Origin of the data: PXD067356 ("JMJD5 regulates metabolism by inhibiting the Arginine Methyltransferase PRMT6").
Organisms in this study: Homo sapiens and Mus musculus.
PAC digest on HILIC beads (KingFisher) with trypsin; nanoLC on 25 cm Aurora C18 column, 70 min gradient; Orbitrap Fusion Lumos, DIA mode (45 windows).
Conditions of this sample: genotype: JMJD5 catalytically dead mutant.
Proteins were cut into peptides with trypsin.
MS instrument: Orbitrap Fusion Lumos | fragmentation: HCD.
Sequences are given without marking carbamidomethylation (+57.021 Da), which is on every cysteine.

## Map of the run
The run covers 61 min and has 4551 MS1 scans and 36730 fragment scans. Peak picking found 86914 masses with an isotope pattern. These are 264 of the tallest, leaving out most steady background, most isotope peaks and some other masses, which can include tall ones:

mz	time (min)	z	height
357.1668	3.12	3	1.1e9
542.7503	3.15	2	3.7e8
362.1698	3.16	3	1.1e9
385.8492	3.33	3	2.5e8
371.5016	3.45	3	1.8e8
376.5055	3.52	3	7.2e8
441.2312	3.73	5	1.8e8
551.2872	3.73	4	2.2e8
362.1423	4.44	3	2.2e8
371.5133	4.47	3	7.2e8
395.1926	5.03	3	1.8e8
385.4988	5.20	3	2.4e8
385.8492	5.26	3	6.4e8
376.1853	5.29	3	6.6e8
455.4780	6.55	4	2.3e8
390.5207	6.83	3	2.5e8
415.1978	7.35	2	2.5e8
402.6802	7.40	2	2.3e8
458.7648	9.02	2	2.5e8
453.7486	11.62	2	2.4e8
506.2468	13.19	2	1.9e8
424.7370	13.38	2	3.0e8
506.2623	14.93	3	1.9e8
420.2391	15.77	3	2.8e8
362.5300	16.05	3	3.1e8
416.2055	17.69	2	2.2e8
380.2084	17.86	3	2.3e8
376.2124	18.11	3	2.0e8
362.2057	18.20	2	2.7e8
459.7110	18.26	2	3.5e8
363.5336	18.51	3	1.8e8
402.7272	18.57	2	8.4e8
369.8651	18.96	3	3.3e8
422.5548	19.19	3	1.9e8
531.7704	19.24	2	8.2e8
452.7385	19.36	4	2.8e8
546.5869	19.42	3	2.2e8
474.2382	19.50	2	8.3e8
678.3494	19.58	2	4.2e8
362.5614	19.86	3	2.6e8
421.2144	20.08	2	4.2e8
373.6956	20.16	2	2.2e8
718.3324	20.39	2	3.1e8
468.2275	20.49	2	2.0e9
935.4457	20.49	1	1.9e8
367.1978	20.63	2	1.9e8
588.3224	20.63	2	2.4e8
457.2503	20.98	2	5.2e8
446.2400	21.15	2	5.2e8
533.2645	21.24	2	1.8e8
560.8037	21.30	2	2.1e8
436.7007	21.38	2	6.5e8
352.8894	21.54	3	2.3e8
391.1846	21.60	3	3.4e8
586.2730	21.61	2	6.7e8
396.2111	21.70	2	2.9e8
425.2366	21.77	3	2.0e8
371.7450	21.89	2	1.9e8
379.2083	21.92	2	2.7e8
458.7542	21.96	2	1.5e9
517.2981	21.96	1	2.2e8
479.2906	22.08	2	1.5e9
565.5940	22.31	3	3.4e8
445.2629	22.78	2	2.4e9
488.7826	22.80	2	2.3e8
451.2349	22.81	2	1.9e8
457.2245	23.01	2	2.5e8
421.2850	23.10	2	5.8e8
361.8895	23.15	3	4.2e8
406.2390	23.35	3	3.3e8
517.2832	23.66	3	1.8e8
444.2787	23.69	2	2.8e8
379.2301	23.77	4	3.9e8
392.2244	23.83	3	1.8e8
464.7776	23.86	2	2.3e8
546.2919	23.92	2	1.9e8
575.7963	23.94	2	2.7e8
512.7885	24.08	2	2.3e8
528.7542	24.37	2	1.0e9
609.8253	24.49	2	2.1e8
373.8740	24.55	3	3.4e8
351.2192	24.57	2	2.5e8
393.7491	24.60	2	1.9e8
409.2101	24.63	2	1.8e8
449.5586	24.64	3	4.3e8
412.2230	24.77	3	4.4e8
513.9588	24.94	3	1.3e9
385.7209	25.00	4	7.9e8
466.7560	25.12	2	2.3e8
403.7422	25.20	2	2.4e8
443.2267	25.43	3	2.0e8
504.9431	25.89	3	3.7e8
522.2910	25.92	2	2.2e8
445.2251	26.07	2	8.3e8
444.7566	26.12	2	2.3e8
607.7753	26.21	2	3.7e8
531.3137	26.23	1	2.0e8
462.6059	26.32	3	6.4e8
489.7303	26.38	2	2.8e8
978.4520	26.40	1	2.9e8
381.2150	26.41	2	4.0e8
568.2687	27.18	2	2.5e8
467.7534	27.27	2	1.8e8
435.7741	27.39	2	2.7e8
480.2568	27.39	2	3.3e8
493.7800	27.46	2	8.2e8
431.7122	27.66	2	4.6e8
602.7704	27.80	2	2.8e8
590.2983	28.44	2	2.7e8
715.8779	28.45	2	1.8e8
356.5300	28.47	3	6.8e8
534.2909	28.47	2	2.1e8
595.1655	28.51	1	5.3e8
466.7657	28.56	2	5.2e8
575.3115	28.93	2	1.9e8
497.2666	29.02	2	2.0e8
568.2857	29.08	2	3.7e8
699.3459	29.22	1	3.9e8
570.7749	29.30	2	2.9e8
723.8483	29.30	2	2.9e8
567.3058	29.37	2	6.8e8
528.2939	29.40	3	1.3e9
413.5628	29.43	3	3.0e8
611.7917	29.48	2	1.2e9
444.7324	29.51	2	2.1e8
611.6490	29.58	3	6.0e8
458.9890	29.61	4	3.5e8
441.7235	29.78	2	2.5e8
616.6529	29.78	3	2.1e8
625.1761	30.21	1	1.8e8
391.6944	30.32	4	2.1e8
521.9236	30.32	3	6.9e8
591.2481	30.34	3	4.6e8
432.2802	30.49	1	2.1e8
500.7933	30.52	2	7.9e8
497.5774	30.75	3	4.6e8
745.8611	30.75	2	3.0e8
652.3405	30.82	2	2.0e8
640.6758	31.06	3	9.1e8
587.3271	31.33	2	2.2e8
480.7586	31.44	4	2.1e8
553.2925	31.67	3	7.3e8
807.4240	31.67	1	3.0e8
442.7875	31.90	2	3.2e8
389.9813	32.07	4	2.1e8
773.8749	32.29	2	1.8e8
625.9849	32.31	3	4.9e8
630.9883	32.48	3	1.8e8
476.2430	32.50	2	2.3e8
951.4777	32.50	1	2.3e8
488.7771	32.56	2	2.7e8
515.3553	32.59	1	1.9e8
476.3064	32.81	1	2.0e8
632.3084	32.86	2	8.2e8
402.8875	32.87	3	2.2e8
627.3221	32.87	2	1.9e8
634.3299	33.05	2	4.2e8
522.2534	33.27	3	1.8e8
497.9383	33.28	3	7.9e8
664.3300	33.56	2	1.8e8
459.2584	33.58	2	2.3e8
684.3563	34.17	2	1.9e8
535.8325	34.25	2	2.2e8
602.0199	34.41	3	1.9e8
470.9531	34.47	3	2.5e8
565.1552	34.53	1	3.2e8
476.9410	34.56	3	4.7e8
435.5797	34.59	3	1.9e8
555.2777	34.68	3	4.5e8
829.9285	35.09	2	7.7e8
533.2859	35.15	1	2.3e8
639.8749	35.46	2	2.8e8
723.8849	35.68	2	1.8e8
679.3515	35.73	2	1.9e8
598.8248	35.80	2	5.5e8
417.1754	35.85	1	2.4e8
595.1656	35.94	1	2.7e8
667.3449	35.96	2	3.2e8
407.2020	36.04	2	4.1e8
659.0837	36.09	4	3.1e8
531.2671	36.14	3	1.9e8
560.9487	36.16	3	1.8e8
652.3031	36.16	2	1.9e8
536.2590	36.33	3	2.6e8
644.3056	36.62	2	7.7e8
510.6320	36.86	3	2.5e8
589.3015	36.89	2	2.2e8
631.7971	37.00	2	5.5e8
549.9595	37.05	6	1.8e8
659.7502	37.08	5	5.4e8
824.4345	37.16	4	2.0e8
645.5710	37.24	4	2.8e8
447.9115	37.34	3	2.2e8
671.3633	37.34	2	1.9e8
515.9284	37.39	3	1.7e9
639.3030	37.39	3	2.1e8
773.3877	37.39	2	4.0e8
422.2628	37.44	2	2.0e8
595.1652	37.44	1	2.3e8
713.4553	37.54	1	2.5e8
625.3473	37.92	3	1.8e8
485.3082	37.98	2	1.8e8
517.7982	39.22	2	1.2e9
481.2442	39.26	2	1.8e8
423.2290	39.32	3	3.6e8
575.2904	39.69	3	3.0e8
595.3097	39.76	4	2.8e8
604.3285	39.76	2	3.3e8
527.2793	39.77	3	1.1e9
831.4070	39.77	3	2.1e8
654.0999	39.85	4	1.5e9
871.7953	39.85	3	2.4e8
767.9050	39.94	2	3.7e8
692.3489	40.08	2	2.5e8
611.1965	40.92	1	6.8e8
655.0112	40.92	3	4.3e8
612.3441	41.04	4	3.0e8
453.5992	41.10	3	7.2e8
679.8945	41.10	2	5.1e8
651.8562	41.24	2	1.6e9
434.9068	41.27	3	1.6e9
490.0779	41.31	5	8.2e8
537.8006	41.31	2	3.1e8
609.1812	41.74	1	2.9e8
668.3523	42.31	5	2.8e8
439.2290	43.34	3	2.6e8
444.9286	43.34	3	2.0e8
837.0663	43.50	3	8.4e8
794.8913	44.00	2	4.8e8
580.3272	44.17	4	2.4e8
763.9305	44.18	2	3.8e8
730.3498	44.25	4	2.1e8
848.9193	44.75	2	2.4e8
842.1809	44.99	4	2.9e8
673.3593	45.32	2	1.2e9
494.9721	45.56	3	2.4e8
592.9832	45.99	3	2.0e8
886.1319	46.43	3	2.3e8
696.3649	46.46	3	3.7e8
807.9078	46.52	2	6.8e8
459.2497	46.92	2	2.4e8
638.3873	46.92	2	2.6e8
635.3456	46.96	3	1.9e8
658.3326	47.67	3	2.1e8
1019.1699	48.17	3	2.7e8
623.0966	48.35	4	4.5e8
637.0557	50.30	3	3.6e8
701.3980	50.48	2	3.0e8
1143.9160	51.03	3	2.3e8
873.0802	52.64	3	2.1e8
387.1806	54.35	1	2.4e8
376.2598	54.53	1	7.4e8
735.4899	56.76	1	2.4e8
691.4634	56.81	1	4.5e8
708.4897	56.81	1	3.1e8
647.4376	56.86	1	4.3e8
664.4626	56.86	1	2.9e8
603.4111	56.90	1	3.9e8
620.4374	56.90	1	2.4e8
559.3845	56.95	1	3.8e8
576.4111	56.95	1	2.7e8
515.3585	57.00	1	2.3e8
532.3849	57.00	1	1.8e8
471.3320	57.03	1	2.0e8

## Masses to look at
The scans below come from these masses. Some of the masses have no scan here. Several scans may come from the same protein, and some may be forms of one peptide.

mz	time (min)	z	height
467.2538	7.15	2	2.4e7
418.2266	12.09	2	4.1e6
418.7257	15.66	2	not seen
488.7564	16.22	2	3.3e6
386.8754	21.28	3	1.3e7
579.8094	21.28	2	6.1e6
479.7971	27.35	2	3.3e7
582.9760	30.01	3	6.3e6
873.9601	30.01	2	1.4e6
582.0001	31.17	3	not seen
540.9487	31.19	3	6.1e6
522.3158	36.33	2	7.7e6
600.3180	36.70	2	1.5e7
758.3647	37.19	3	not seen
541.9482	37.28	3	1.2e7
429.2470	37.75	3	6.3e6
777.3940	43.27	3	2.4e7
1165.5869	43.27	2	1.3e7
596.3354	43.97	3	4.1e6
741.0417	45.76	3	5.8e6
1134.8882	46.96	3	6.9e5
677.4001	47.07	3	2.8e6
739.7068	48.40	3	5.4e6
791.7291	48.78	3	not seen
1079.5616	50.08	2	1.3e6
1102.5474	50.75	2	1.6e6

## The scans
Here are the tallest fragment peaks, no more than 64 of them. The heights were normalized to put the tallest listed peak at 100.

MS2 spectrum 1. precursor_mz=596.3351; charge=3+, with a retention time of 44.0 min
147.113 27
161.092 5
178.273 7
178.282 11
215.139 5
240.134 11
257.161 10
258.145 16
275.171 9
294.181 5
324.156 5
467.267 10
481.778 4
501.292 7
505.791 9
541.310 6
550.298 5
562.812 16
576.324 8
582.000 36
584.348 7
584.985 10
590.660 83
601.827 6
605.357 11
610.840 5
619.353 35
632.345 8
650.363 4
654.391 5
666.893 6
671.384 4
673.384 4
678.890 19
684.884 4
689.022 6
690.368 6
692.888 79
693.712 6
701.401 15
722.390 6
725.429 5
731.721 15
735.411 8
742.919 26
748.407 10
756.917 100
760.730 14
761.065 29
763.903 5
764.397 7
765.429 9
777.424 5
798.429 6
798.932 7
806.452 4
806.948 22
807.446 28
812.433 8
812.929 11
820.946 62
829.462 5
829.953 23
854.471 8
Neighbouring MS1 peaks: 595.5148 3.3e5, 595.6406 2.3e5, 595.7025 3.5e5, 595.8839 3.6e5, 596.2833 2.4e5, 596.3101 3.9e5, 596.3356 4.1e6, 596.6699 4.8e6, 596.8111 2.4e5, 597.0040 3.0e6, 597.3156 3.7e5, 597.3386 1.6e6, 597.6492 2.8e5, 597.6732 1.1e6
Putative peptide: [Carbamyl]-LERVLAERNLFQQK
P(correct): 0.70
Protein: MORC family CW-type zinc finger protein 4 (MORC4, Q8TE76), if the peptide is right
Fragment annotation:
b12++ 756.917
precursor-NH3+++ 590.660
b11++ 692.888
b13++ 820.946
b10++ 619.353
y13-NH3++ 807.446
y1 147.113
y12-NH3++ 742.919
y13-H2O++ 806.948
a2 258.145
b9++ 562.812
b13-NH3++ isotope 812.929
y2-H2O 257.161
b12-NH3++ 748.407
y7++ 467.267
b8++ 505.791
y2 275.171
b7 854.471
b13-NH3++ 812.433
y12+++ 501.292
b4 541.310
y6 777.424
b10-NH3++ 610.840
b6 725.429
y4 550.298
b5 654.391
y11++ 673.384

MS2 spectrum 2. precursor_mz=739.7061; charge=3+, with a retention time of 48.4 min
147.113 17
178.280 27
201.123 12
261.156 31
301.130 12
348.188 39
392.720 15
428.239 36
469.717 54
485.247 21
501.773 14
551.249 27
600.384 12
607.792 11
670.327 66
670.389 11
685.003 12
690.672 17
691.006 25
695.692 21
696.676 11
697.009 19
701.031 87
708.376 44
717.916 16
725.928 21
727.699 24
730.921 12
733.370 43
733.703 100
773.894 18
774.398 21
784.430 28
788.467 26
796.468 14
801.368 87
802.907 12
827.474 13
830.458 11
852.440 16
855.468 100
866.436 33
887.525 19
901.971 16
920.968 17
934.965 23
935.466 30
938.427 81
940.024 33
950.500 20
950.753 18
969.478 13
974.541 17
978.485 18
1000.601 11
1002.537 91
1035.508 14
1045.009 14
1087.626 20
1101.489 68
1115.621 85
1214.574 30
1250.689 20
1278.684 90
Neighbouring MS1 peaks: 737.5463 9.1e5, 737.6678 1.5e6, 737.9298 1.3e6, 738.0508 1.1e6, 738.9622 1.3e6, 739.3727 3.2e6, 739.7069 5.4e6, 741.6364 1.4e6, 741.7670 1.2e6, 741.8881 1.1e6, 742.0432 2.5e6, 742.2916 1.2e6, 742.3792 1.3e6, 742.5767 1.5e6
Putative peptide: DLRATLNAFLYHMGQHSNK at M+1
P(correct): 0.99
Protein: ATPase family AAA domain-containing protein 3B (ATAD3B, Q5T9A4)
Fragment annotation:
precursor-NH3+++ 733.703
b8 855.468
b9 1002.537
b11 1278.684
y18+++ 701.031
y7 801.368
b10 1115.621
y8 938.427
y9 1101.489
y6 670.327
y8++ 469.717
b12++ 708.376
precursor-H2O+++ 733.370
y3 348.188
b8++ 428.239
b15++ 866.436
y2 261.156
b16++ isotope 935.466
y10 1214.574
b7 784.430
y9++ 551.249
b16++ 934.965
y4 485.247
b13++ isotope 774.398
a10 1087.626
a11 1250.689
b13++ 773.894
b17++ 978.485
y1 147.113
a9 974.541
b7++ 392.720
b9++ 501.773
b18++ 1035.508
b17-H2O++ 969.478
a8 827.474
a2 201.123
YH internal 301.130
b6 670.389
y10++ 607.792

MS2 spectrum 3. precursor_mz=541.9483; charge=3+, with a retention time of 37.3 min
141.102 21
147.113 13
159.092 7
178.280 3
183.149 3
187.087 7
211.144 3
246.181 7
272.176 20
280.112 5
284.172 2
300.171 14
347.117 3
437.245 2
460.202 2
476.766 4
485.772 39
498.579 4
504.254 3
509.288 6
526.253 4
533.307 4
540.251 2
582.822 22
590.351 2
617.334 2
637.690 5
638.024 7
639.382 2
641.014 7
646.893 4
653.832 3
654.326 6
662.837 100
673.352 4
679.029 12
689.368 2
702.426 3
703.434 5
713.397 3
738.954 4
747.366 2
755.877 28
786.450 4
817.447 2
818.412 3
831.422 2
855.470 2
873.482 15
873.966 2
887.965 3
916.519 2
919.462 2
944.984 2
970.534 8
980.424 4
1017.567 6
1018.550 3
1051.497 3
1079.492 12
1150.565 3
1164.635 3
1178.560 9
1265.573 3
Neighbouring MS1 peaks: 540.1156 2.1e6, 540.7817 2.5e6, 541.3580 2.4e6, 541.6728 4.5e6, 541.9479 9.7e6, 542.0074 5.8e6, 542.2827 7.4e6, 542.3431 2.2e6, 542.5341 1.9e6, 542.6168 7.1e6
Putative peptide: LWCFTVDRGSGVVK
P(correct): 0.99
Protein: E3 ubiquitin-protein ligase TRIM32 (TRIM32, Q13049)
Fragment annotation:
y12++ 662.837
y13++ 755.877
y11++ 582.822
a2 272.176
b2 300.171
y1 147.113
W immonium 159.092
y2 246.181
y10++ 509.288
y10 1017.567
y12-NH3++ 654.326
y12-H2O++ 653.832
y7 702.426
y11 1164.635
y13+++ 504.254
WC internal 347.117
b3 460.202
y9 916.519
y13-NH3++ 747.366
y8 817.447

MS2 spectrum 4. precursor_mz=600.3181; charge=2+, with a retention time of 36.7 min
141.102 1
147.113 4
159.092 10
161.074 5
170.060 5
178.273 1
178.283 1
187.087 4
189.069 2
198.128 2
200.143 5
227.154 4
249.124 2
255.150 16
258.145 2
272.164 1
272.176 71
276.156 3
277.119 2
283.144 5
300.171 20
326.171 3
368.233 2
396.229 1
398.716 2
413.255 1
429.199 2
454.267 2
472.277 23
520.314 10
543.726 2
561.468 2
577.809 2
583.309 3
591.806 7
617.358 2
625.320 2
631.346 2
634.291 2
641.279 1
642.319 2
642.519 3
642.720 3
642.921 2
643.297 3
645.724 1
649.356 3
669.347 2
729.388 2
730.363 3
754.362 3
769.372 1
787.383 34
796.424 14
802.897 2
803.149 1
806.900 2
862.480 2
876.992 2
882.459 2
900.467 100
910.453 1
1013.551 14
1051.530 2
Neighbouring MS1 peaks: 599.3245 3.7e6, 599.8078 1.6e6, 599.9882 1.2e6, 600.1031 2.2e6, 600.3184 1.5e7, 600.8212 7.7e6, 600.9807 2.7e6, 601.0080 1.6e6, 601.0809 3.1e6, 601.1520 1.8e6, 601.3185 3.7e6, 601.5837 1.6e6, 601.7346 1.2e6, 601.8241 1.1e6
Putative peptide: WILGEEPVEK
P(correct): 0.99
Protein: MORC family CW-type zinc finger protein 4 (MORC4, Q8TE76)
Fragment annotation:
y8 900.467
a2 272.176
y7 787.383
y4 472.277
b2 300.171
y9 1013.551
W immonium 159.092
precursor-NH3++ 591.806
y1 147.113
y6 730.363
y5-H2O 583.309
EPV internal 326.171
y2 276.156
y8-H2O 882.459
y2-H2O 258.145
LGEE internal 429.199
y4-H2O 454.267
b3 413.255
y7-H2O 769.372

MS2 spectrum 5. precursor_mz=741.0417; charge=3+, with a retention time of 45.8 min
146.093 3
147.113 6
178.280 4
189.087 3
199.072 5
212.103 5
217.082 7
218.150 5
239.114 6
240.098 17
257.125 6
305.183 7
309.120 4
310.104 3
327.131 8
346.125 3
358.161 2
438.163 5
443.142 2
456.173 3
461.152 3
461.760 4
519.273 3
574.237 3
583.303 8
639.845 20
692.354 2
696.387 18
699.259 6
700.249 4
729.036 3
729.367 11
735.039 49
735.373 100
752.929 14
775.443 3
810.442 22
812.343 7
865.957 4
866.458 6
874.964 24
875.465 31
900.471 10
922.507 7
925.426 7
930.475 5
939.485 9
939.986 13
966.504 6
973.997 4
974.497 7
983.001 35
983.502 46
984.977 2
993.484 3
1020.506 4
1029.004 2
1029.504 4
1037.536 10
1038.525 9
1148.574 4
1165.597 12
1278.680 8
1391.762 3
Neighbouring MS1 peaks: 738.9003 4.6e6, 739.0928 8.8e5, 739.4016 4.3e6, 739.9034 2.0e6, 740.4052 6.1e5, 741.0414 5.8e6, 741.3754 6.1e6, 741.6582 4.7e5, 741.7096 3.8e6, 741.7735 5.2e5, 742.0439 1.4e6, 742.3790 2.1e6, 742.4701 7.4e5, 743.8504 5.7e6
Putative peptide: QQSEEDLLLQDFSRNLSAK
P(correct): 0.99
Protein: Translocon-associated protein subunit gamma (SSR3, Q9UNL2)
Fragment annotation:
precursor-NH3+++ 735.373
precursor-H2O+++ 735.039
y17++ isotope 983.502
y17++ 983.001
y15++ isotope 875.465
y15++ 874.964
y14++ 810.442
y11++ 639.845
y12++ 696.387
b2-NH3 240.098
y13++ 752.929
y16++ isotope 939.986
y10 1165.597
y9 1037.536
y16++ 939.485
b3-NH3 327.131
y11 1278.680
y10++ 583.303
SE internal 217.082
b7-H2O 812.343
b8-H2O 925.426
y17-NH3++ 974.497
y8 922.507
y3 305.183
y15-NH3++ 866.458
b2-H2O 239.114
y1 147.113
b6-H2O 699.259
b2 257.125
SE-H2O internal 199.072
y2 218.150
y16-H2O++ 930.475
y15-H2O++ 865.957
y8++ 461.760
y9-NH3 1020.506
b6-NH3 700.249
y10-NH3 1148.574
y17-H2O++ 973.997
b18-H2O++ isotope 1029.504
b17-H2O++ 993.484
y12 1391.762
SEED internal 461.152
y7 775.443
y9++ 519.273
b4-NH3 456.173
SE-CO internal 189.087
SEE internal 346.125
EDL internal 358.161
b18-H2O++ 1029.004

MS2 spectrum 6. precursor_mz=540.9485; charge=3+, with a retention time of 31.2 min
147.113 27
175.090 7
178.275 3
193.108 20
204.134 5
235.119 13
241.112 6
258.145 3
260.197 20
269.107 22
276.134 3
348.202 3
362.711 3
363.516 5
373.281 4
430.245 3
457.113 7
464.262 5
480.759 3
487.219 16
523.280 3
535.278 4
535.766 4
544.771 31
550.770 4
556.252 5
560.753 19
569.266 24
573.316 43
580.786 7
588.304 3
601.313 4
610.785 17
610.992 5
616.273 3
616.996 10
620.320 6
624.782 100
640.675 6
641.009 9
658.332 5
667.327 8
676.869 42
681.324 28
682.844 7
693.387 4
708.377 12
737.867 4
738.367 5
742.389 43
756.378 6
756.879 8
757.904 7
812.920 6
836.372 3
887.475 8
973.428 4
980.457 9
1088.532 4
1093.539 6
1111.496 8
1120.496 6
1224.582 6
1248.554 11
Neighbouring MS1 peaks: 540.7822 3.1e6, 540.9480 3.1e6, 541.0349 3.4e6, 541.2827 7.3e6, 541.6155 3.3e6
Putative peptide: HMGYRQAEFQILK
P(correct): 0.99
Protein: MORC family CW-type zinc finger protein 4 (MORC4, Q8TE76)
Fragment annotation:
b10++ 624.782
y12++ 742.389
y11++ 676.869
b11++ 681.324
y1 147.113
b2 269.107
y2 260.197
b9++ 560.753
b8++ 487.219
b10 1248.554
a2 241.112
b9 1120.496
b12++ isotope 738.367
b12++ 737.867
precursor-NH3+++ 535.278
b8 973.428
y3 373.281
b10-NH3++ 616.273
FQ internal 276.134

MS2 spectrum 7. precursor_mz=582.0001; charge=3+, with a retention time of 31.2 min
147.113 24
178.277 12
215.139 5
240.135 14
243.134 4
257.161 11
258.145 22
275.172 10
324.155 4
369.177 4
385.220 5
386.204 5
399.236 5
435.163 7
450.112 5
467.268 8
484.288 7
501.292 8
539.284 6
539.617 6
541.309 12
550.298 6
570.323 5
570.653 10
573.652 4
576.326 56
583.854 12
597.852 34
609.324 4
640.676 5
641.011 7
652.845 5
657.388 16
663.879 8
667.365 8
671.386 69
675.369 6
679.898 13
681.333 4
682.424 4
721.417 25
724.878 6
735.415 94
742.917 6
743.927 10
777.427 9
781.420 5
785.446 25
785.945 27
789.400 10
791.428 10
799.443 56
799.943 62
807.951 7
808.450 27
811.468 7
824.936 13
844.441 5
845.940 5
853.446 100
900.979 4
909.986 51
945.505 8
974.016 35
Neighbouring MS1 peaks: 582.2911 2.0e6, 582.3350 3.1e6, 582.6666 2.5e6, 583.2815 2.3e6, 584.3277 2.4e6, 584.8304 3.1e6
Putative peptide: LERVLAERNLFQQK
P(correct): 0.99
Protein: MORC family CW-type zinc finger protein 4 (MORC4, Q8TE76)
Fragment annotation:
b12++ 735.415
b11++ 671.386
b13++ isotope 799.943
b13++ 799.443
precursor-NH3+++ 576.326
b10++ 597.852
y1 147.113
y2-NH3 258.145
b9++ 541.309
y2-H2O 257.161
y2 275.172
y6 777.427
y12+++ 501.292
y7++ 467.268
b7 811.468
b8++ 484.288
y12-NH3++ 742.917
y4 550.298
b3 399.236
a2 215.139
y3-H2O 385.220
y3-NH3 386.204
b6 682.424
b2 243.134

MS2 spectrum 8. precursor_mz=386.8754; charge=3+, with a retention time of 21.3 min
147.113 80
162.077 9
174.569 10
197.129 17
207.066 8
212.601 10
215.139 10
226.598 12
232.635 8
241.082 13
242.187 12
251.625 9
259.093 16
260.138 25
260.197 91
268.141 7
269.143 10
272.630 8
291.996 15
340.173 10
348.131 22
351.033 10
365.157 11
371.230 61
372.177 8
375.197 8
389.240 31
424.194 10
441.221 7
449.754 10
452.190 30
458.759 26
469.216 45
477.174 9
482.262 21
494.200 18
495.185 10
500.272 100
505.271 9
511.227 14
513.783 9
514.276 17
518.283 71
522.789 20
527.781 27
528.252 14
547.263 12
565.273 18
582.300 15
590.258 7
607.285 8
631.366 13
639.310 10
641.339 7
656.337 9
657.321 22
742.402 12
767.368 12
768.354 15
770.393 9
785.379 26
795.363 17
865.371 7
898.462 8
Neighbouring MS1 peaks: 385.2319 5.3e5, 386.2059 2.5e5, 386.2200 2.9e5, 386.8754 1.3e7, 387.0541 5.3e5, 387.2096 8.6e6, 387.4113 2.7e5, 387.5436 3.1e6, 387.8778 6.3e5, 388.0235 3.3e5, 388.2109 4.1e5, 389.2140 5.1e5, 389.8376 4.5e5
Putative peptide: NQRELEELK
P(correct): 0.99
Protein: MORC family CW-type zinc finger protein 4 (MORC4, Q8TE76)
Fragment annotation:
y4-H2O 500.272
y2 260.197
y1 147.113
y4 518.283
y3-H2O 371.230
y3 389.240
y7++ 458.759
y8++ 522.789
y8-NH3++ 514.276
EE internal 259.093
b4 528.252
b4-NH3 511.227
EE-H2O internal 241.082
y5 631.366
y6-H2O 742.402
y2-H2O 242.187
y7-H2O++ 449.754
y8-H2O++ 513.783
ELE internal 372.177
b5 641.339

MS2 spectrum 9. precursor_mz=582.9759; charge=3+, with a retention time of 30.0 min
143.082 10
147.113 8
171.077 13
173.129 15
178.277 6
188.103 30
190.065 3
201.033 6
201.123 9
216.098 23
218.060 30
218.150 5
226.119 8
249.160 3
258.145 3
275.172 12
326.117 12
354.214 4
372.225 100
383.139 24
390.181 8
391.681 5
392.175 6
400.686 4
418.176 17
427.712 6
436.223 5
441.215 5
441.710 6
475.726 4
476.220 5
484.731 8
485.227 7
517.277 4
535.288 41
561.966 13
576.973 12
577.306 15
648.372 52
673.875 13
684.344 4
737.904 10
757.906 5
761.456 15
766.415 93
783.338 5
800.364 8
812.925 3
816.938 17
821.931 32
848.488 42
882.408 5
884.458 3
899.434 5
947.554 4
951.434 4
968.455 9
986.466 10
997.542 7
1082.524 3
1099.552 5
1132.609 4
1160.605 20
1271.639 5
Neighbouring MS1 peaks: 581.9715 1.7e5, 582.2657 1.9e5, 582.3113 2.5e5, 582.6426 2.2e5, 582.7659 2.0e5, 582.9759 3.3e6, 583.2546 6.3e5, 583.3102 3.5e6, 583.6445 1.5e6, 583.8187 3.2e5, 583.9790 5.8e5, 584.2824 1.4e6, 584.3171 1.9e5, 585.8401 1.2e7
Putative peptide: NTGQNREVSILYPGAK
P(correct): 0.99
Protein: MORC family CW-type zinc finger protein 4 (MORC4, Q8TE76)
Fragment annotation:
y4 372.225
y14++ 766.415
y6 648.372
y8 848.488
y5 535.288
a2 188.103
b2 216.098
y15++ 816.938
y7 761.456
precursor-NH3+++ 577.306
y12++ 673.875
precursor-H2O+++ 576.973
y3 275.172
y13++ 737.904
b9 986.466
b9-H2O 968.455
y2-NH3 201.123
b9-H2O++ 484.731
PGA internal 226.119
y1 147.113
b7 800.364
b9-NH3++ 485.227
b7-NH3++ 392.175
b8-NH3++ 441.710
b8-NH3 882.408
y14-NH3++ 757.906
b7-NH3 783.338
b8 899.434
b7-H2O++ 391.681
b10 1099.552
y2 218.150
b8-H2O++ 441.215
y4-H2O 354.214
b7++ 400.686
y9 947.554
b10-NH3 1082.524
y3-NH3 258.145

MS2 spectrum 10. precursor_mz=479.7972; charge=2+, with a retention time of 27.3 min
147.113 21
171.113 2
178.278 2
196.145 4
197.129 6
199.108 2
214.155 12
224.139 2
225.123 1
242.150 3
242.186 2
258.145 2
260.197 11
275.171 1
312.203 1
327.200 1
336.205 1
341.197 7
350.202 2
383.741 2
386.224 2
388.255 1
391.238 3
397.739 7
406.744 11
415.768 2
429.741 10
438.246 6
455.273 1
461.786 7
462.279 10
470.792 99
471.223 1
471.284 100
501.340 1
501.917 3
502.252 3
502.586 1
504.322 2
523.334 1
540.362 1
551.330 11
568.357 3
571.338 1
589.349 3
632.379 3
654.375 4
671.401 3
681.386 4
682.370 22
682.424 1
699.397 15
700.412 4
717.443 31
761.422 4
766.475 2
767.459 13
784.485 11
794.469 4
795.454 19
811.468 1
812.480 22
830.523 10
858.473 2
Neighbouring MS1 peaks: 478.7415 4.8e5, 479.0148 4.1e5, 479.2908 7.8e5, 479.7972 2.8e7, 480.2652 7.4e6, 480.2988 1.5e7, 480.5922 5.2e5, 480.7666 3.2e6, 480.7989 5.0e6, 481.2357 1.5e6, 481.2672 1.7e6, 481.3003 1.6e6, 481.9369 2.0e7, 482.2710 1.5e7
Putative peptide: QLGRIMLK
P(correct): 0.99
Protein: Small nuclear ribonucleoprotein E (SNRPE, P62304)
Fragment annotation:
precursor-NH3++ 471.284
precursor-H2O++ 470.792
y6 717.443
b6-NH3 682.370
b7 812.480
y1 147.113
b7-NH3 795.454
b6 699.397
a2 214.155
b5-NH3 551.330
a7 784.485
y2 260.197
b7++ 406.744
y7 830.523
b7-H2O++ 397.739
b6-H2O++ 341.197
b4-NH3 438.246
b7-H2O 794.469
b6-H2O 681.386
y6-NH3 700.412
b5 568.357
y3 391.238
a6 671.401
b2 242.150
b6++ 350.202
y7++ 415.768
y4 504.322
y2-H2O 242.186
b2-H2O 224.139
LG internal 171.113
b4 455.273
b2-NH3 225.123
a5 540.362

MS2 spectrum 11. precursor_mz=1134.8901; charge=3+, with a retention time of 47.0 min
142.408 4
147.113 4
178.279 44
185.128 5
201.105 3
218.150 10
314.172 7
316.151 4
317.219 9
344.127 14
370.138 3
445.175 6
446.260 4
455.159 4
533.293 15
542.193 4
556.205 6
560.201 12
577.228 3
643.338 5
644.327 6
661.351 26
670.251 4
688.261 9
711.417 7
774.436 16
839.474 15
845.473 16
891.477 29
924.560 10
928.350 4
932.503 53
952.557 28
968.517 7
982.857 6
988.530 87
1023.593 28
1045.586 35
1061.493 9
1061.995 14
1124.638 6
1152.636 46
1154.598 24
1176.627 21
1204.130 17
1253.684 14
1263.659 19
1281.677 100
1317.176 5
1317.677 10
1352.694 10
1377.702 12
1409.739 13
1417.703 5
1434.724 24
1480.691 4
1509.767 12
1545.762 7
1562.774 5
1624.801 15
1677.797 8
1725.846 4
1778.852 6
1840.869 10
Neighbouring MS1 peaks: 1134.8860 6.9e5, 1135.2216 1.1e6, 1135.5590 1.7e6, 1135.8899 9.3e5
Putative peptide: IAELQRQLAEEPMDTDQGNSMLSAIQSEVAK
P(correct): 0.99
Protein: a variant or close relative of Ubiquitin carboxyl-terminal hydrolase isozyme L5 (UCHL5, Q9Y5K5)
Fragment annotation:
b11 1281.677
y9 932.503
b10 1152.636
y10 1045.586
b9 1023.593
b8 952.557
y6 661.351
y14 1434.724
y11 1176.627
y12 1263.659
y7 774.436
y8 845.473
y5 533.293
b7 839.474
b14 1624.801
PMD internal 344.127
a11 1253.684
b19-NH3++ 1061.995
y13 1377.702
PMDTD internal 560.201
b13 1509.767
a8 924.560
b16 1840.869
y2 218.150
y20++ 1061.493
y3 317.219
PMDTDQ internal 688.261
y16 1677.797
y15-NH3 1545.762
b3 314.172
b6 711.417
a10 1124.638
y6-NH3 644.327
y17 1778.852
PMDT internal 445.175
b2 185.128
y6-H2O 643.338
y14-NH3 1417.703
y15 1562.774
b15 1725.846
y1 147.113
SEV internal 316.151
y4 446.260

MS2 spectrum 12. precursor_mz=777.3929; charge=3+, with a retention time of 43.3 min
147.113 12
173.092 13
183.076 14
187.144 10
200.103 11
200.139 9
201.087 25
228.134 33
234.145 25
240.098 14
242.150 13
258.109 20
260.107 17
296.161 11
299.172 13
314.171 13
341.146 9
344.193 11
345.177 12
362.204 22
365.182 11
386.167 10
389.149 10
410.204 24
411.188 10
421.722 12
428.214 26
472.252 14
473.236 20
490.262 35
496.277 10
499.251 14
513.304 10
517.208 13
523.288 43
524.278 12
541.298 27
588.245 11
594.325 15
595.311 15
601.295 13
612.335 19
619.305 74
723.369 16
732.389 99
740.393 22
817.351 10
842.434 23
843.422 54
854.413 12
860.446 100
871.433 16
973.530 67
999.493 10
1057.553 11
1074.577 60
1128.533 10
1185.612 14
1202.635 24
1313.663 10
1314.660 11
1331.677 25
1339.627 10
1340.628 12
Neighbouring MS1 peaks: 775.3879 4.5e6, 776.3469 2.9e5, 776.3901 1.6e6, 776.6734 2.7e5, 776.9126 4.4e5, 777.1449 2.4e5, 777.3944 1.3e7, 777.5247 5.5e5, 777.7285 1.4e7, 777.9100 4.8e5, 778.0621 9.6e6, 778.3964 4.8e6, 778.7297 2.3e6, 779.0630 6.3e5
Putative peptide: EALNLAQMQEQTLQLEQQSK
P(correct): 0.99
Protein: ATPase family AAA domain-containing protein 3B (ATAD3B, Q5T9A4)
Fragment annotation:
y7 860.446
y6 732.389
y5 619.305
y8 973.530
y9 1074.577
y7-NH3 843.422
b5-H2O 523.288
y4 490.262
LN internal 228.134
b5 541.298
b4 428.214
y11 1331.677
b2 201.087
y2 234.145
b4-H2O 410.204
y10 1202.635
y7-H2O 842.434
y3 362.204
b7 740.393
QE internal 258.109
y4-NH3 473.236
b6 612.335
QM internal 260.107
b8 871.433
b7-NH3 723.369
b6-NH3 595.311
b6-H2O 594.325
b2-H2O 183.076
y10-NH3 1185.612
y4-H2O 472.252
QLEQ internal 499.251
QE-H2O internal 240.098
ALN internal 299.172
y5-H2O 601.295
QMQE internal 517.208
b3 314.171
a2 173.092
LQ internal 242.150
b12-H2O isotope 1340.628
b8-NH3 854.413
y3-NH3 345.177
y1 147.113
y7-H2O++ 421.722
y11-NH3 1314.660
y9-NH3 1057.553
b3-H2O 296.161
y3-H2O 344.193
AQ internal 200.103
b9 999.493
MQE internal 389.149
b10 1128.533
y11-H2O 1313.663
b12-H2O 1339.627
b4-NH3 411.188
QEQ internal 386.167
a5 513.304
LN-CO internal 200.139

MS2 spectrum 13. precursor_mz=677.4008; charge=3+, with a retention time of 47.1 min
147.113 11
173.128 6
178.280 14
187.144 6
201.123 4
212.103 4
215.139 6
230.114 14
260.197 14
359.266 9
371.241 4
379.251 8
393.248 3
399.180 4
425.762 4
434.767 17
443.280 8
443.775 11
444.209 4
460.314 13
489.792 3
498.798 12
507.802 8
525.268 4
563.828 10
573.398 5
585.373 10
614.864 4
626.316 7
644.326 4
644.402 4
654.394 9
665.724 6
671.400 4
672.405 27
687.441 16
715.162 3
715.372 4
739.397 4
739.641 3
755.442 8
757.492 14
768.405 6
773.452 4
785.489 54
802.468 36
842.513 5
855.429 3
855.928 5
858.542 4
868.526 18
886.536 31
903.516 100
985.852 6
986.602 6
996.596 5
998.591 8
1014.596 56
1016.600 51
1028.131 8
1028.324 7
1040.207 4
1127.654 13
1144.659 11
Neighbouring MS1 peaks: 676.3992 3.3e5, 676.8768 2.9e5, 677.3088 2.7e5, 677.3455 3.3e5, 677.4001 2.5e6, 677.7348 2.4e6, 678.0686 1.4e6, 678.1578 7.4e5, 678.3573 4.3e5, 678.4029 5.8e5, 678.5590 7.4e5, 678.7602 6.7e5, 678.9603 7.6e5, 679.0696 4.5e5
Putative peptide: ITRITSLTQLTDNLTVLK
P(correct): 0.99
Protein: E3 ubiquitin-protein ligase TRIM32 (TRIM32, Q13049)
Fragment annotation:
y8 903.516
b9 1014.596
b7 785.489
y9 1016.600
y7 802.468
b8 886.536
b6 672.405
b8-H2O 868.526
b8-H2O++ 434.767
y6 687.441
y2 260.197
TQ internal 230.114
a7 757.492
y4 460.314
b9-H2O++ 498.798
y1 147.113
b8++ 443.775
y10 1144.659
b5 585.373
y10-H2O++ 563.828
b6-H2O 654.394
y3 359.266
y9-H2O 998.591
b9++ 507.802
b2 215.139
SL-CO internal 173.128
a9 986.602
a2 187.144
y5 573.398
SL internal 201.123
b11++ 614.864
precursor-H2O+++ 671.400
a8 858.542
b3 371.241
LTDN internal 444.209
TQ-H2O internal 212.103
b7++ 393.248

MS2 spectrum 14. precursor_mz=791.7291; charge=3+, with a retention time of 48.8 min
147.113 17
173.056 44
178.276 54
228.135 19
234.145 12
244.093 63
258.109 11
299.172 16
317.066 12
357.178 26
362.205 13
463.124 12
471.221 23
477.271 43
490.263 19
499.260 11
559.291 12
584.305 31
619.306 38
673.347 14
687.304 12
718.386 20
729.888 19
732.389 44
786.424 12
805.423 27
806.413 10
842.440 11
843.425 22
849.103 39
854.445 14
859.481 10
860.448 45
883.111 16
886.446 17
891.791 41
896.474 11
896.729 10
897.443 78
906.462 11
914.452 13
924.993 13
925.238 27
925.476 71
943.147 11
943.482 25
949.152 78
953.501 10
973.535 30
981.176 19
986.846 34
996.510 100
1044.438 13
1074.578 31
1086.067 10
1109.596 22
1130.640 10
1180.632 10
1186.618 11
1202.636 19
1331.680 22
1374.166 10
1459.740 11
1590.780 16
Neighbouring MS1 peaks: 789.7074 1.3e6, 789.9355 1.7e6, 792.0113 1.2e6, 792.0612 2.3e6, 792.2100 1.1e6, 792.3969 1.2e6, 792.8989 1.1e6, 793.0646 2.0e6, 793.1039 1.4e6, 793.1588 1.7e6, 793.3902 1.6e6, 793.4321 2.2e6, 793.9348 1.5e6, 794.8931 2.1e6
Compared with scan 12, this peptide measures about 43.01 Da heavier. Recurring here: that scan's y4, y5, y6, y7, y8, y9, y10 and y11. Moved by the same mass: that scan's b2 to 244.093, b3 to 357.178, b4 to 471.221, b5 to 584.305.
Putative peptide: [Carbamyl]-EALNLAQMQEQTLQLEQQSK
P(correct): 0.90
Protein: ATPase family AAA domain-containing protein 3B (ATAD3B, Q5T9A4)
Fragment annotation:
b2 244.093
y7 860.448
y6 732.389
b1 173.056
y5 619.306
b5 584.305
y9 1074.578
y8 973.535
b3 357.178
b4 471.221
y7-NH3 843.425
y11 1331.680
y4 490.263
y10 1202.636
y1 147.113
ALN internal 299.172
y13 1590.780
y3 362.205
y2 234.145
y7-H2O 842.440
y12 1459.740

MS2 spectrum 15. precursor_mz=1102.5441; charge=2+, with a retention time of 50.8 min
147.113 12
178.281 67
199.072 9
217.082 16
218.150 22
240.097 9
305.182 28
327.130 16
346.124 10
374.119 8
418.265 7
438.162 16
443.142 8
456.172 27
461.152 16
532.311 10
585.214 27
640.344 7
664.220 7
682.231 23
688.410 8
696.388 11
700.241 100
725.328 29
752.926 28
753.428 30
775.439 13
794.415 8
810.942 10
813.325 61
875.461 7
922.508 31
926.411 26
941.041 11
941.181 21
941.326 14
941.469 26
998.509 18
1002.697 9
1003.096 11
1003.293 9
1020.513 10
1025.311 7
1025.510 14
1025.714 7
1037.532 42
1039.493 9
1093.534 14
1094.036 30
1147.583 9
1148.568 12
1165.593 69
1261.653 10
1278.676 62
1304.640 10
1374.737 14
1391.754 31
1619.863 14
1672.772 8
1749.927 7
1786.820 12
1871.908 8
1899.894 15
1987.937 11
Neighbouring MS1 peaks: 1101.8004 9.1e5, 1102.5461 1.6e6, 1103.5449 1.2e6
Relative to scan 5, this peptide measures about 17.03 Da lighter. The peaks in common include that scan's y7, y8, y9, y10, y11, y12, y12++ and y13++. Moved by the same mass: that scan's b2 to 240.097.
Putative peptide: [Gln->pyro-Glu]-QQSEEDLLLQDFSRNLSAK
P(correct): 0.99
Protein: Translocon-associated protein subunit gamma (SSR3, Q9UNL2)
Fragment annotation:
b6 700.241
y10 1165.593
y11 1278.676
b7 813.325
y9 1037.532
y8 922.508
y12 1391.754
y13++ isotope 753.428
precursor-NH3++ 1094.036
y13++ 752.926
y3 305.182
b5 585.214
b4 456.172
b8 926.411
b6-H2O 682.231
y2 218.150
b3 327.130
SEED internal 461.152
b4-H2O 438.162
SE internal 217.082
b16 1899.894
precursor-H2O++ 1093.534
y12-NH3 1374.737
y14 1619.863
y7 775.439
y10-NH3 1148.568
b15 1786.820
y1 147.113
y12++ 696.388
SEE internal 346.124
y5 532.311
y9-NH3 1020.513
y11-NH3 1261.653
y10-H2O 1147.583
b2 240.097
SE-H2O internal 199.072
b9 1039.493
b14 1672.772
a16 1871.908
EED internal 374.119
y6 688.410
y4 418.265

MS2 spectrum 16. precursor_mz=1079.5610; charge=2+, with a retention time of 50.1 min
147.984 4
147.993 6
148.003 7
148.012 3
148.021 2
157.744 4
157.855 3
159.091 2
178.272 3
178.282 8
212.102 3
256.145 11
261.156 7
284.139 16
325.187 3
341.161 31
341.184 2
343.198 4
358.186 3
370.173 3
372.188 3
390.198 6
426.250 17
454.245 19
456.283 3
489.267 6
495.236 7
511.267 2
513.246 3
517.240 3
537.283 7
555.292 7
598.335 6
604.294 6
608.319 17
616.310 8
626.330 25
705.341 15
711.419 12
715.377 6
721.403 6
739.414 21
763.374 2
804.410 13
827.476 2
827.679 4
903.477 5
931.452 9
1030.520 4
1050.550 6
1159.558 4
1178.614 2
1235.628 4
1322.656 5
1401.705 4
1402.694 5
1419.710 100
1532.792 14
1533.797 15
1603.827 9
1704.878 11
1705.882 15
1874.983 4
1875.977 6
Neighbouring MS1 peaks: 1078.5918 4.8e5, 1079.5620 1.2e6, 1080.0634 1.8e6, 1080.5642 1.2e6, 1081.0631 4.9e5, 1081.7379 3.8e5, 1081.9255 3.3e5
Putative peptide: PWGITALPSGQFVVTDVEGGK
P(correct): 0.99
Protein: E3 ubiquitin-protein ligase TRIM32 (TRIM32, Q13049)
Fragment annotation:
y14 1419.710
b3 341.161
b6 626.330
b7 739.414
b4 454.245
a4 426.250
b6-H2O 608.319
b2 284.139
y15 isotope 1533.797
y17 isotope 1705.882
y7 705.341
y15 1532.792
y8 804.410
a7 711.419
a2 256.145
y17 1704.878
y16 1603.827
PSGQFV internal 616.310
y3 261.156
b5 555.292
b5-H2O 537.283
y10 1050.550
b7-H2O 721.403
y4 390.198
a6 598.335
y5 489.267
y19 isotope 1875.977
y6 604.294
y13 1322.656
y14-NH3 1402.694
y9 903.477
GITA internal 343.198
y12 1235.628
y14-H2O 1401.705
y19 1874.983
PSGQF internal 517.240
y4-H2O 372.188
PSGQ internal 370.173
y11 1178.614
W immonium 159.091

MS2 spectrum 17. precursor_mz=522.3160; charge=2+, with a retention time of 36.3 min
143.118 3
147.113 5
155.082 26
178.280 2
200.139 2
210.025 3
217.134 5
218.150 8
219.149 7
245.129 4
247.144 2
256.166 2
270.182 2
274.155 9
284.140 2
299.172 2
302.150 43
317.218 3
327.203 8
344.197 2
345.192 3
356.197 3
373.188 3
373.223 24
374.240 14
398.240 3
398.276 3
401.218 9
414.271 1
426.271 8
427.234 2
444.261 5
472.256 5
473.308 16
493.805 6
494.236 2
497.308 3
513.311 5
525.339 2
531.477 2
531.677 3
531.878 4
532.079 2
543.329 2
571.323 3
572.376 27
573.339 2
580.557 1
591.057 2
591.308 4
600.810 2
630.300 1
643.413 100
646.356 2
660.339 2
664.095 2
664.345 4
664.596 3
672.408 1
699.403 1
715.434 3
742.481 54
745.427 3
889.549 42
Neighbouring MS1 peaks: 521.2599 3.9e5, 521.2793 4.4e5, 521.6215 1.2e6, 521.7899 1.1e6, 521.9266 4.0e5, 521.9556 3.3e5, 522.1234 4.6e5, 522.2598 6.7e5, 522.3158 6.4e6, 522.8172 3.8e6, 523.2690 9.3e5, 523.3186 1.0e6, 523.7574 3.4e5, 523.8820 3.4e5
Putative peptide: GPFVAVVGVAK
P(correct): 0.99
Protein: MORC family CW-type zinc finger protein 4 (MORC4, Q8TE76)
Fragment annotation:
y7 643.413
y8 742.481
b3 302.150
y9 889.549
y6 572.376
b2 155.082
a4 373.223
y5 473.308
y4 374.240
a3 274.155
b4 401.218
y2 218.150
AVVG internal 327.203
FV-CO internal 219.149
y10++ 493.805
precursor-H2O++ 513.311
y1 147.113
b5 472.256
PF-CO internal 217.134
a5 444.261
PF internal 245.129
b6 571.323
y3 317.218
b3-H2O 284.140
y2-H2O 200.139
a6 543.329
FV internal 247.144
PFV internal 344.197
VVG internal 256.166
VAV internal 270.182

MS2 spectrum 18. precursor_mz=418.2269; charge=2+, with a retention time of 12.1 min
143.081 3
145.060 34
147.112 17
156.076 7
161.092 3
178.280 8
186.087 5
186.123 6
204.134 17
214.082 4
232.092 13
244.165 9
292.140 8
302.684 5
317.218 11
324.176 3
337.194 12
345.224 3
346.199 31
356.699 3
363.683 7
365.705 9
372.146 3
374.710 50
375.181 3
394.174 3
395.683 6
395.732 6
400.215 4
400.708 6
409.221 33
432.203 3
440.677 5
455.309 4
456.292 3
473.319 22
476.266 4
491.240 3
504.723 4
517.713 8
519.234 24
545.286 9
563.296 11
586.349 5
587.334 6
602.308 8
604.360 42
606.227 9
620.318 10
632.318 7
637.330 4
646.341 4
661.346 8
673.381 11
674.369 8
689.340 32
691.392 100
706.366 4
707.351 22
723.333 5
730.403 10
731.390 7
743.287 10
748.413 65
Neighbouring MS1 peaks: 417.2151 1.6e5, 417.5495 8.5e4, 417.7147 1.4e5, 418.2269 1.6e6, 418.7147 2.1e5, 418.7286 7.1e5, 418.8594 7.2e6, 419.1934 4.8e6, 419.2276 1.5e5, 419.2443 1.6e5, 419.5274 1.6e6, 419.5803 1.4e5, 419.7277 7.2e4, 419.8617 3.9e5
Putative peptide: SGSMRLGK
P(correct): 0.99
Protein: MORC family CW-type zinc finger protein 4 (MORC4, Q8TE76) (or a close relative)
Fragment annotation:
y6 691.392
y7 748.413
y7++ 374.710
y5 604.360
b2 145.060
precursor-H2O++ 409.221
b7 689.340
y6++ 346.199
b5 519.234
y4 473.319
y1 147.112
y2 204.134
b3 232.092
y6-H2O++ 337.194
y3 317.218
y6-H2O 673.381
y7-H2O 730.403
y7-H2O++ 365.705
y6-NH3 674.369
a7 661.346
b6 632.318
y7-NH3 731.390
y2-H2O 186.123
y5-NH3 587.334
y5++ 302.684
b3-H2O 214.082
y4-H2O 455.309
y4-NH3 456.292
SMR internal 375.181
a5 491.240
GSMR internal 432.203

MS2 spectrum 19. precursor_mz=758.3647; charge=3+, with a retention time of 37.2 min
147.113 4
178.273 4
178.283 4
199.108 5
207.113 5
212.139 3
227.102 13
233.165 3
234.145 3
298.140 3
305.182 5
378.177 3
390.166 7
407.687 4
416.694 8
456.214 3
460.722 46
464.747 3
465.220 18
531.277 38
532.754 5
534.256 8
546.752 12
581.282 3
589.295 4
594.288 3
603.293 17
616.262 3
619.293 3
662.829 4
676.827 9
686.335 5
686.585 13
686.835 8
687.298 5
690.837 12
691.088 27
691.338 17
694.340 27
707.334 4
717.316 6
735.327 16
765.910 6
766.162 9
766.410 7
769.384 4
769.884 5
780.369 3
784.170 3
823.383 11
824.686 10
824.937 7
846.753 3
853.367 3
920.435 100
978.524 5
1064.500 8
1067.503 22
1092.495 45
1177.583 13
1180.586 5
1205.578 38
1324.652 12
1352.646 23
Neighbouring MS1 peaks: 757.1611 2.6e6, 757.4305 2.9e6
Putative peptide: SSSERSTPPYLFPEYPEASK at M+1
P(correct): 0.99
Protein: MORC family CW-type zinc finger protein 4 (MORC4, Q8TE76)
Fragment annotation:
y8 920.435
y8++ 460.722
b10 1092.495
b11 1205.578
y5 531.277
y6 694.340
b12 1352.646
y9 1067.503
b9++ 465.220
b11++ 603.293
b7 735.327
a11 1177.583
PE internal 227.102
b10++ 546.752
a12 1324.652
y7 823.383
b12++ 676.827
y9++ 534.256
a10 1064.500
b8++ 416.694
PEY internal 390.166
b7-H2O 717.316
PEYPEA internal 687.298
y3 305.182
TP internal 199.108
y13++ isotope 769.884
y10 1180.586
y13++ 769.384
y1 147.113
b8-H2O++ 407.687
a7 707.334
PEA internal 298.140
y2 234.145
PEYPE internal 616.262
b9-H2O++ 456.214
b11-H2O++ 594.288

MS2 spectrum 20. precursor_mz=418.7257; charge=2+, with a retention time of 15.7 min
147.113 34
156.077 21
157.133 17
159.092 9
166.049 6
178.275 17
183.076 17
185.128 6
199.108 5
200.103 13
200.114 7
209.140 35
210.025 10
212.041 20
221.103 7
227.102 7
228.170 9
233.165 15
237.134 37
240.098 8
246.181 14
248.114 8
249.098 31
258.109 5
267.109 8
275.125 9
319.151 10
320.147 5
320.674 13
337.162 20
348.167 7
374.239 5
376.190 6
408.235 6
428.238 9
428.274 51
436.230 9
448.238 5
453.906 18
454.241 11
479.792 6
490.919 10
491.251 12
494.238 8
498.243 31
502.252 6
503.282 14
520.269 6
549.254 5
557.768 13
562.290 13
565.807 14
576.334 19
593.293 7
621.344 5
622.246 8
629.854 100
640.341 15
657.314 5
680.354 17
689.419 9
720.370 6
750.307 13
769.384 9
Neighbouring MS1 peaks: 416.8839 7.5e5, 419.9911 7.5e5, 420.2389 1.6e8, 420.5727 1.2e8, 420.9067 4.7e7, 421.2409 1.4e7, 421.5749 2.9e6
Putative peptide: not identified

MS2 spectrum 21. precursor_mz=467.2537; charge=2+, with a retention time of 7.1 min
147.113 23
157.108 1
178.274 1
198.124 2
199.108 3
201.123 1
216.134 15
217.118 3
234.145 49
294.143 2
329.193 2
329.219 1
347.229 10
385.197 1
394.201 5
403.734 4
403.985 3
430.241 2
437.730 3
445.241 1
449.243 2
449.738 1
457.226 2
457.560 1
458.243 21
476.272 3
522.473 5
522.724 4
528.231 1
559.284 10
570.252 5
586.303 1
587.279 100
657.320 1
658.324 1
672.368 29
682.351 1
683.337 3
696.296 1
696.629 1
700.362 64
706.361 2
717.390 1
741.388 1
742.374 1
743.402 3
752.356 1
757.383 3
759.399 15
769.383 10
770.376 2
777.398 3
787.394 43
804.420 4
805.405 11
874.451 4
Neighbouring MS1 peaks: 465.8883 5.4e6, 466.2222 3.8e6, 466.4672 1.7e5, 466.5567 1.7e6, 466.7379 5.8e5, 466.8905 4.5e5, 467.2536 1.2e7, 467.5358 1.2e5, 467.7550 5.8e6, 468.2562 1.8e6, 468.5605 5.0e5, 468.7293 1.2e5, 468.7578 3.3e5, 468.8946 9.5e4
Putative peptide: RATEEISK
P(correct): 0.99
Protein: ATPase family AAA domain-containing protein 3B (ATAD3B, Q5T9A4)
Fragment annotation:
b5 587.279
b6 700.362
y2 234.145
b7 787.394
a6 672.368
y1 147.113
y2-H2O 216.134
a7 759.399
y3 347.229
a5 559.284
b7-H2O 769.383
b5-NH3 570.252
b7++ 394.201
y4 476.272
y7 777.398
y2-NH3 217.118
b6-NH3 683.337
b3 329.193
b5++ 294.143
y6 706.361
b6-H2O 682.351
IS internal 201.123
y3-H2O 329.219
b7-H2O++ 385.197

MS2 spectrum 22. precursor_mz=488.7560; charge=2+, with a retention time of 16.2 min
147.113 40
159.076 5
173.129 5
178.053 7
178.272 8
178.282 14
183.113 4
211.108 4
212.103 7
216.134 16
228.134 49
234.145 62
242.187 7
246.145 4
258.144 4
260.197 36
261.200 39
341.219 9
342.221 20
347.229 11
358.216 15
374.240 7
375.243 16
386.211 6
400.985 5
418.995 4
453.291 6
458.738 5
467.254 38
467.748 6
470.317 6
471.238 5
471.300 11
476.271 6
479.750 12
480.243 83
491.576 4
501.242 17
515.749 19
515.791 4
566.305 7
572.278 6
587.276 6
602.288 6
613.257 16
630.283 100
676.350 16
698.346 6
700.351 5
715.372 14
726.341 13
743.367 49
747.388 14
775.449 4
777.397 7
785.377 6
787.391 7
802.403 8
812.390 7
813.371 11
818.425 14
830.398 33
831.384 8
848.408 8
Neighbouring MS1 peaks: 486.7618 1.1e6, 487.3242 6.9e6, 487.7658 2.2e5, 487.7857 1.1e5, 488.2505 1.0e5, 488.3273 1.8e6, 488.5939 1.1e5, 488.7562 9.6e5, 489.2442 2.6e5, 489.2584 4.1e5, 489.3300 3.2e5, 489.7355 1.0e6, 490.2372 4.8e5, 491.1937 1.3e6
Compared with scan 21, this peptide measures about 43.00 Da heavier. Recurring here: scan 21's y1, y2, y3, y4 and y7. Moved by the same mass: scan 21's b5 to 630.283, b6 to 743.367, b7 to 830.398.
Putative peptide: [Carbamyl]-RATEEISK
P(correct): 0.85
Protein: ATPase family AAA domain-containing protein 3B (ATAD3B, Q5T9A4)
Fragment annotation:
b5 630.283
precursor-NH3++ 480.243
y2 234.145
b6 743.367
y1 147.113
b7 830.398
b4 501.242
b5-NH3 613.257
y2-H2O 216.134
a6 715.372
b6-NH3 726.341
precursor-H2O++ 479.750
b7-NH3 813.371
y3 347.229
a7 802.403
y7 777.397
b7-H2O 812.390
y4 476.271
a5 602.288

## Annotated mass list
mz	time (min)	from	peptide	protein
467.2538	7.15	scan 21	RATEEISK	ATAD3B
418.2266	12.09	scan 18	SGSMRLGK	MORC4 (or a close relative)
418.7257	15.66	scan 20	not assigned	-
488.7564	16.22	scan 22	[Carbamyl]-RATEEISK	ATAD3B
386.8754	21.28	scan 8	NQRELEELK	MORC4
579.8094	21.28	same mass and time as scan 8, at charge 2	NQRELEELK	MORC4
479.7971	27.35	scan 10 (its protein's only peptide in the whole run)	QLGRIMLK	SNRPE (rests on one peptide)
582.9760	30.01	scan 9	NTGQNREVSILYPGAK	MORC4
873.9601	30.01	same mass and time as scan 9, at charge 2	NTGQNREVSILYPGAK	MORC4
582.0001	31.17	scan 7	LERVLAERNLFQQK	MORC4
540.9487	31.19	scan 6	HMGYRQAEFQILK	MORC4
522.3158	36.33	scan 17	GPFVAVVGVAK	MORC4
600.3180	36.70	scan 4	WILGEEPVEK	MORC4
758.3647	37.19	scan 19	SSSERSTPPYLFPEYPEASK at M+1	MORC4
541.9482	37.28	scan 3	LWCFTVDRGSGVVK	TRIM32
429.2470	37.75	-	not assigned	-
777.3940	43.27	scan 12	EALNLAQMQEQTLQLEQQSK	ATAD3B
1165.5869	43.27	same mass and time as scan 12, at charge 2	EALNLAQMQEQTLQLEQQSK	ATAD3B
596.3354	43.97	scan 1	[Carbamyl]-LERVLAERNLFQQK (uncertain)	MORC4, if the peptide is right
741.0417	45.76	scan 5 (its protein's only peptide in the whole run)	QQSEEDLLLQDFSRNLSAK	SSR3 (rests on one peptide)
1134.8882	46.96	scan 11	IAELQRQLAEEPMDTDQGNSMLSAIQSEVAK	a variant or close relative of UCHL5
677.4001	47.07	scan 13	ITRITSLTQLTDNLTVLK	TRIM32
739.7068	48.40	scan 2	DLRATLNAFLYHMGQHSNK at M+1	ATAD3B
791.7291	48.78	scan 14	[Carbamyl]-EALNLAQMQEQTLQLEQQSK	ATAD3B
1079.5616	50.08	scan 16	PWGITALPSGQFVVTDVEGGK	TRIM32
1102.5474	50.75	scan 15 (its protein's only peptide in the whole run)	[Gln->pyro-Glu]-QQSEEDLLLQDFSRNLSAK	SSR3 (rests on one peptide)

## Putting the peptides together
- Scans 2, 12, 14, 21 and 22: 3 peptides of ATPase family AAA domain-containing protein 3B (ATAD3B, Q5T9A4). These scans cover residues 73-92 and 420-446 of its 648 residues.
- Scans 3, 13 and 16: 3 peptides of E3 ubiquitin-protein ligase TRIM32 (TRIM32, Q13049). These scans cover residues 67-84 and 472-506 of its 653 residues.
- Scans 4, 6, 7, 8, 9, 17, 18 and 19: 8 peptides of MORC family CW-type zinc finger protein 4 (MORC4, Q8TE76). These scans cover residues 127-134, 566-575, 615-650, 689-699, 765-773, 779-792 and 831-843 of its 937 residues. 1 of the peptides could also come from a close relative. Scan 1 may belong here too.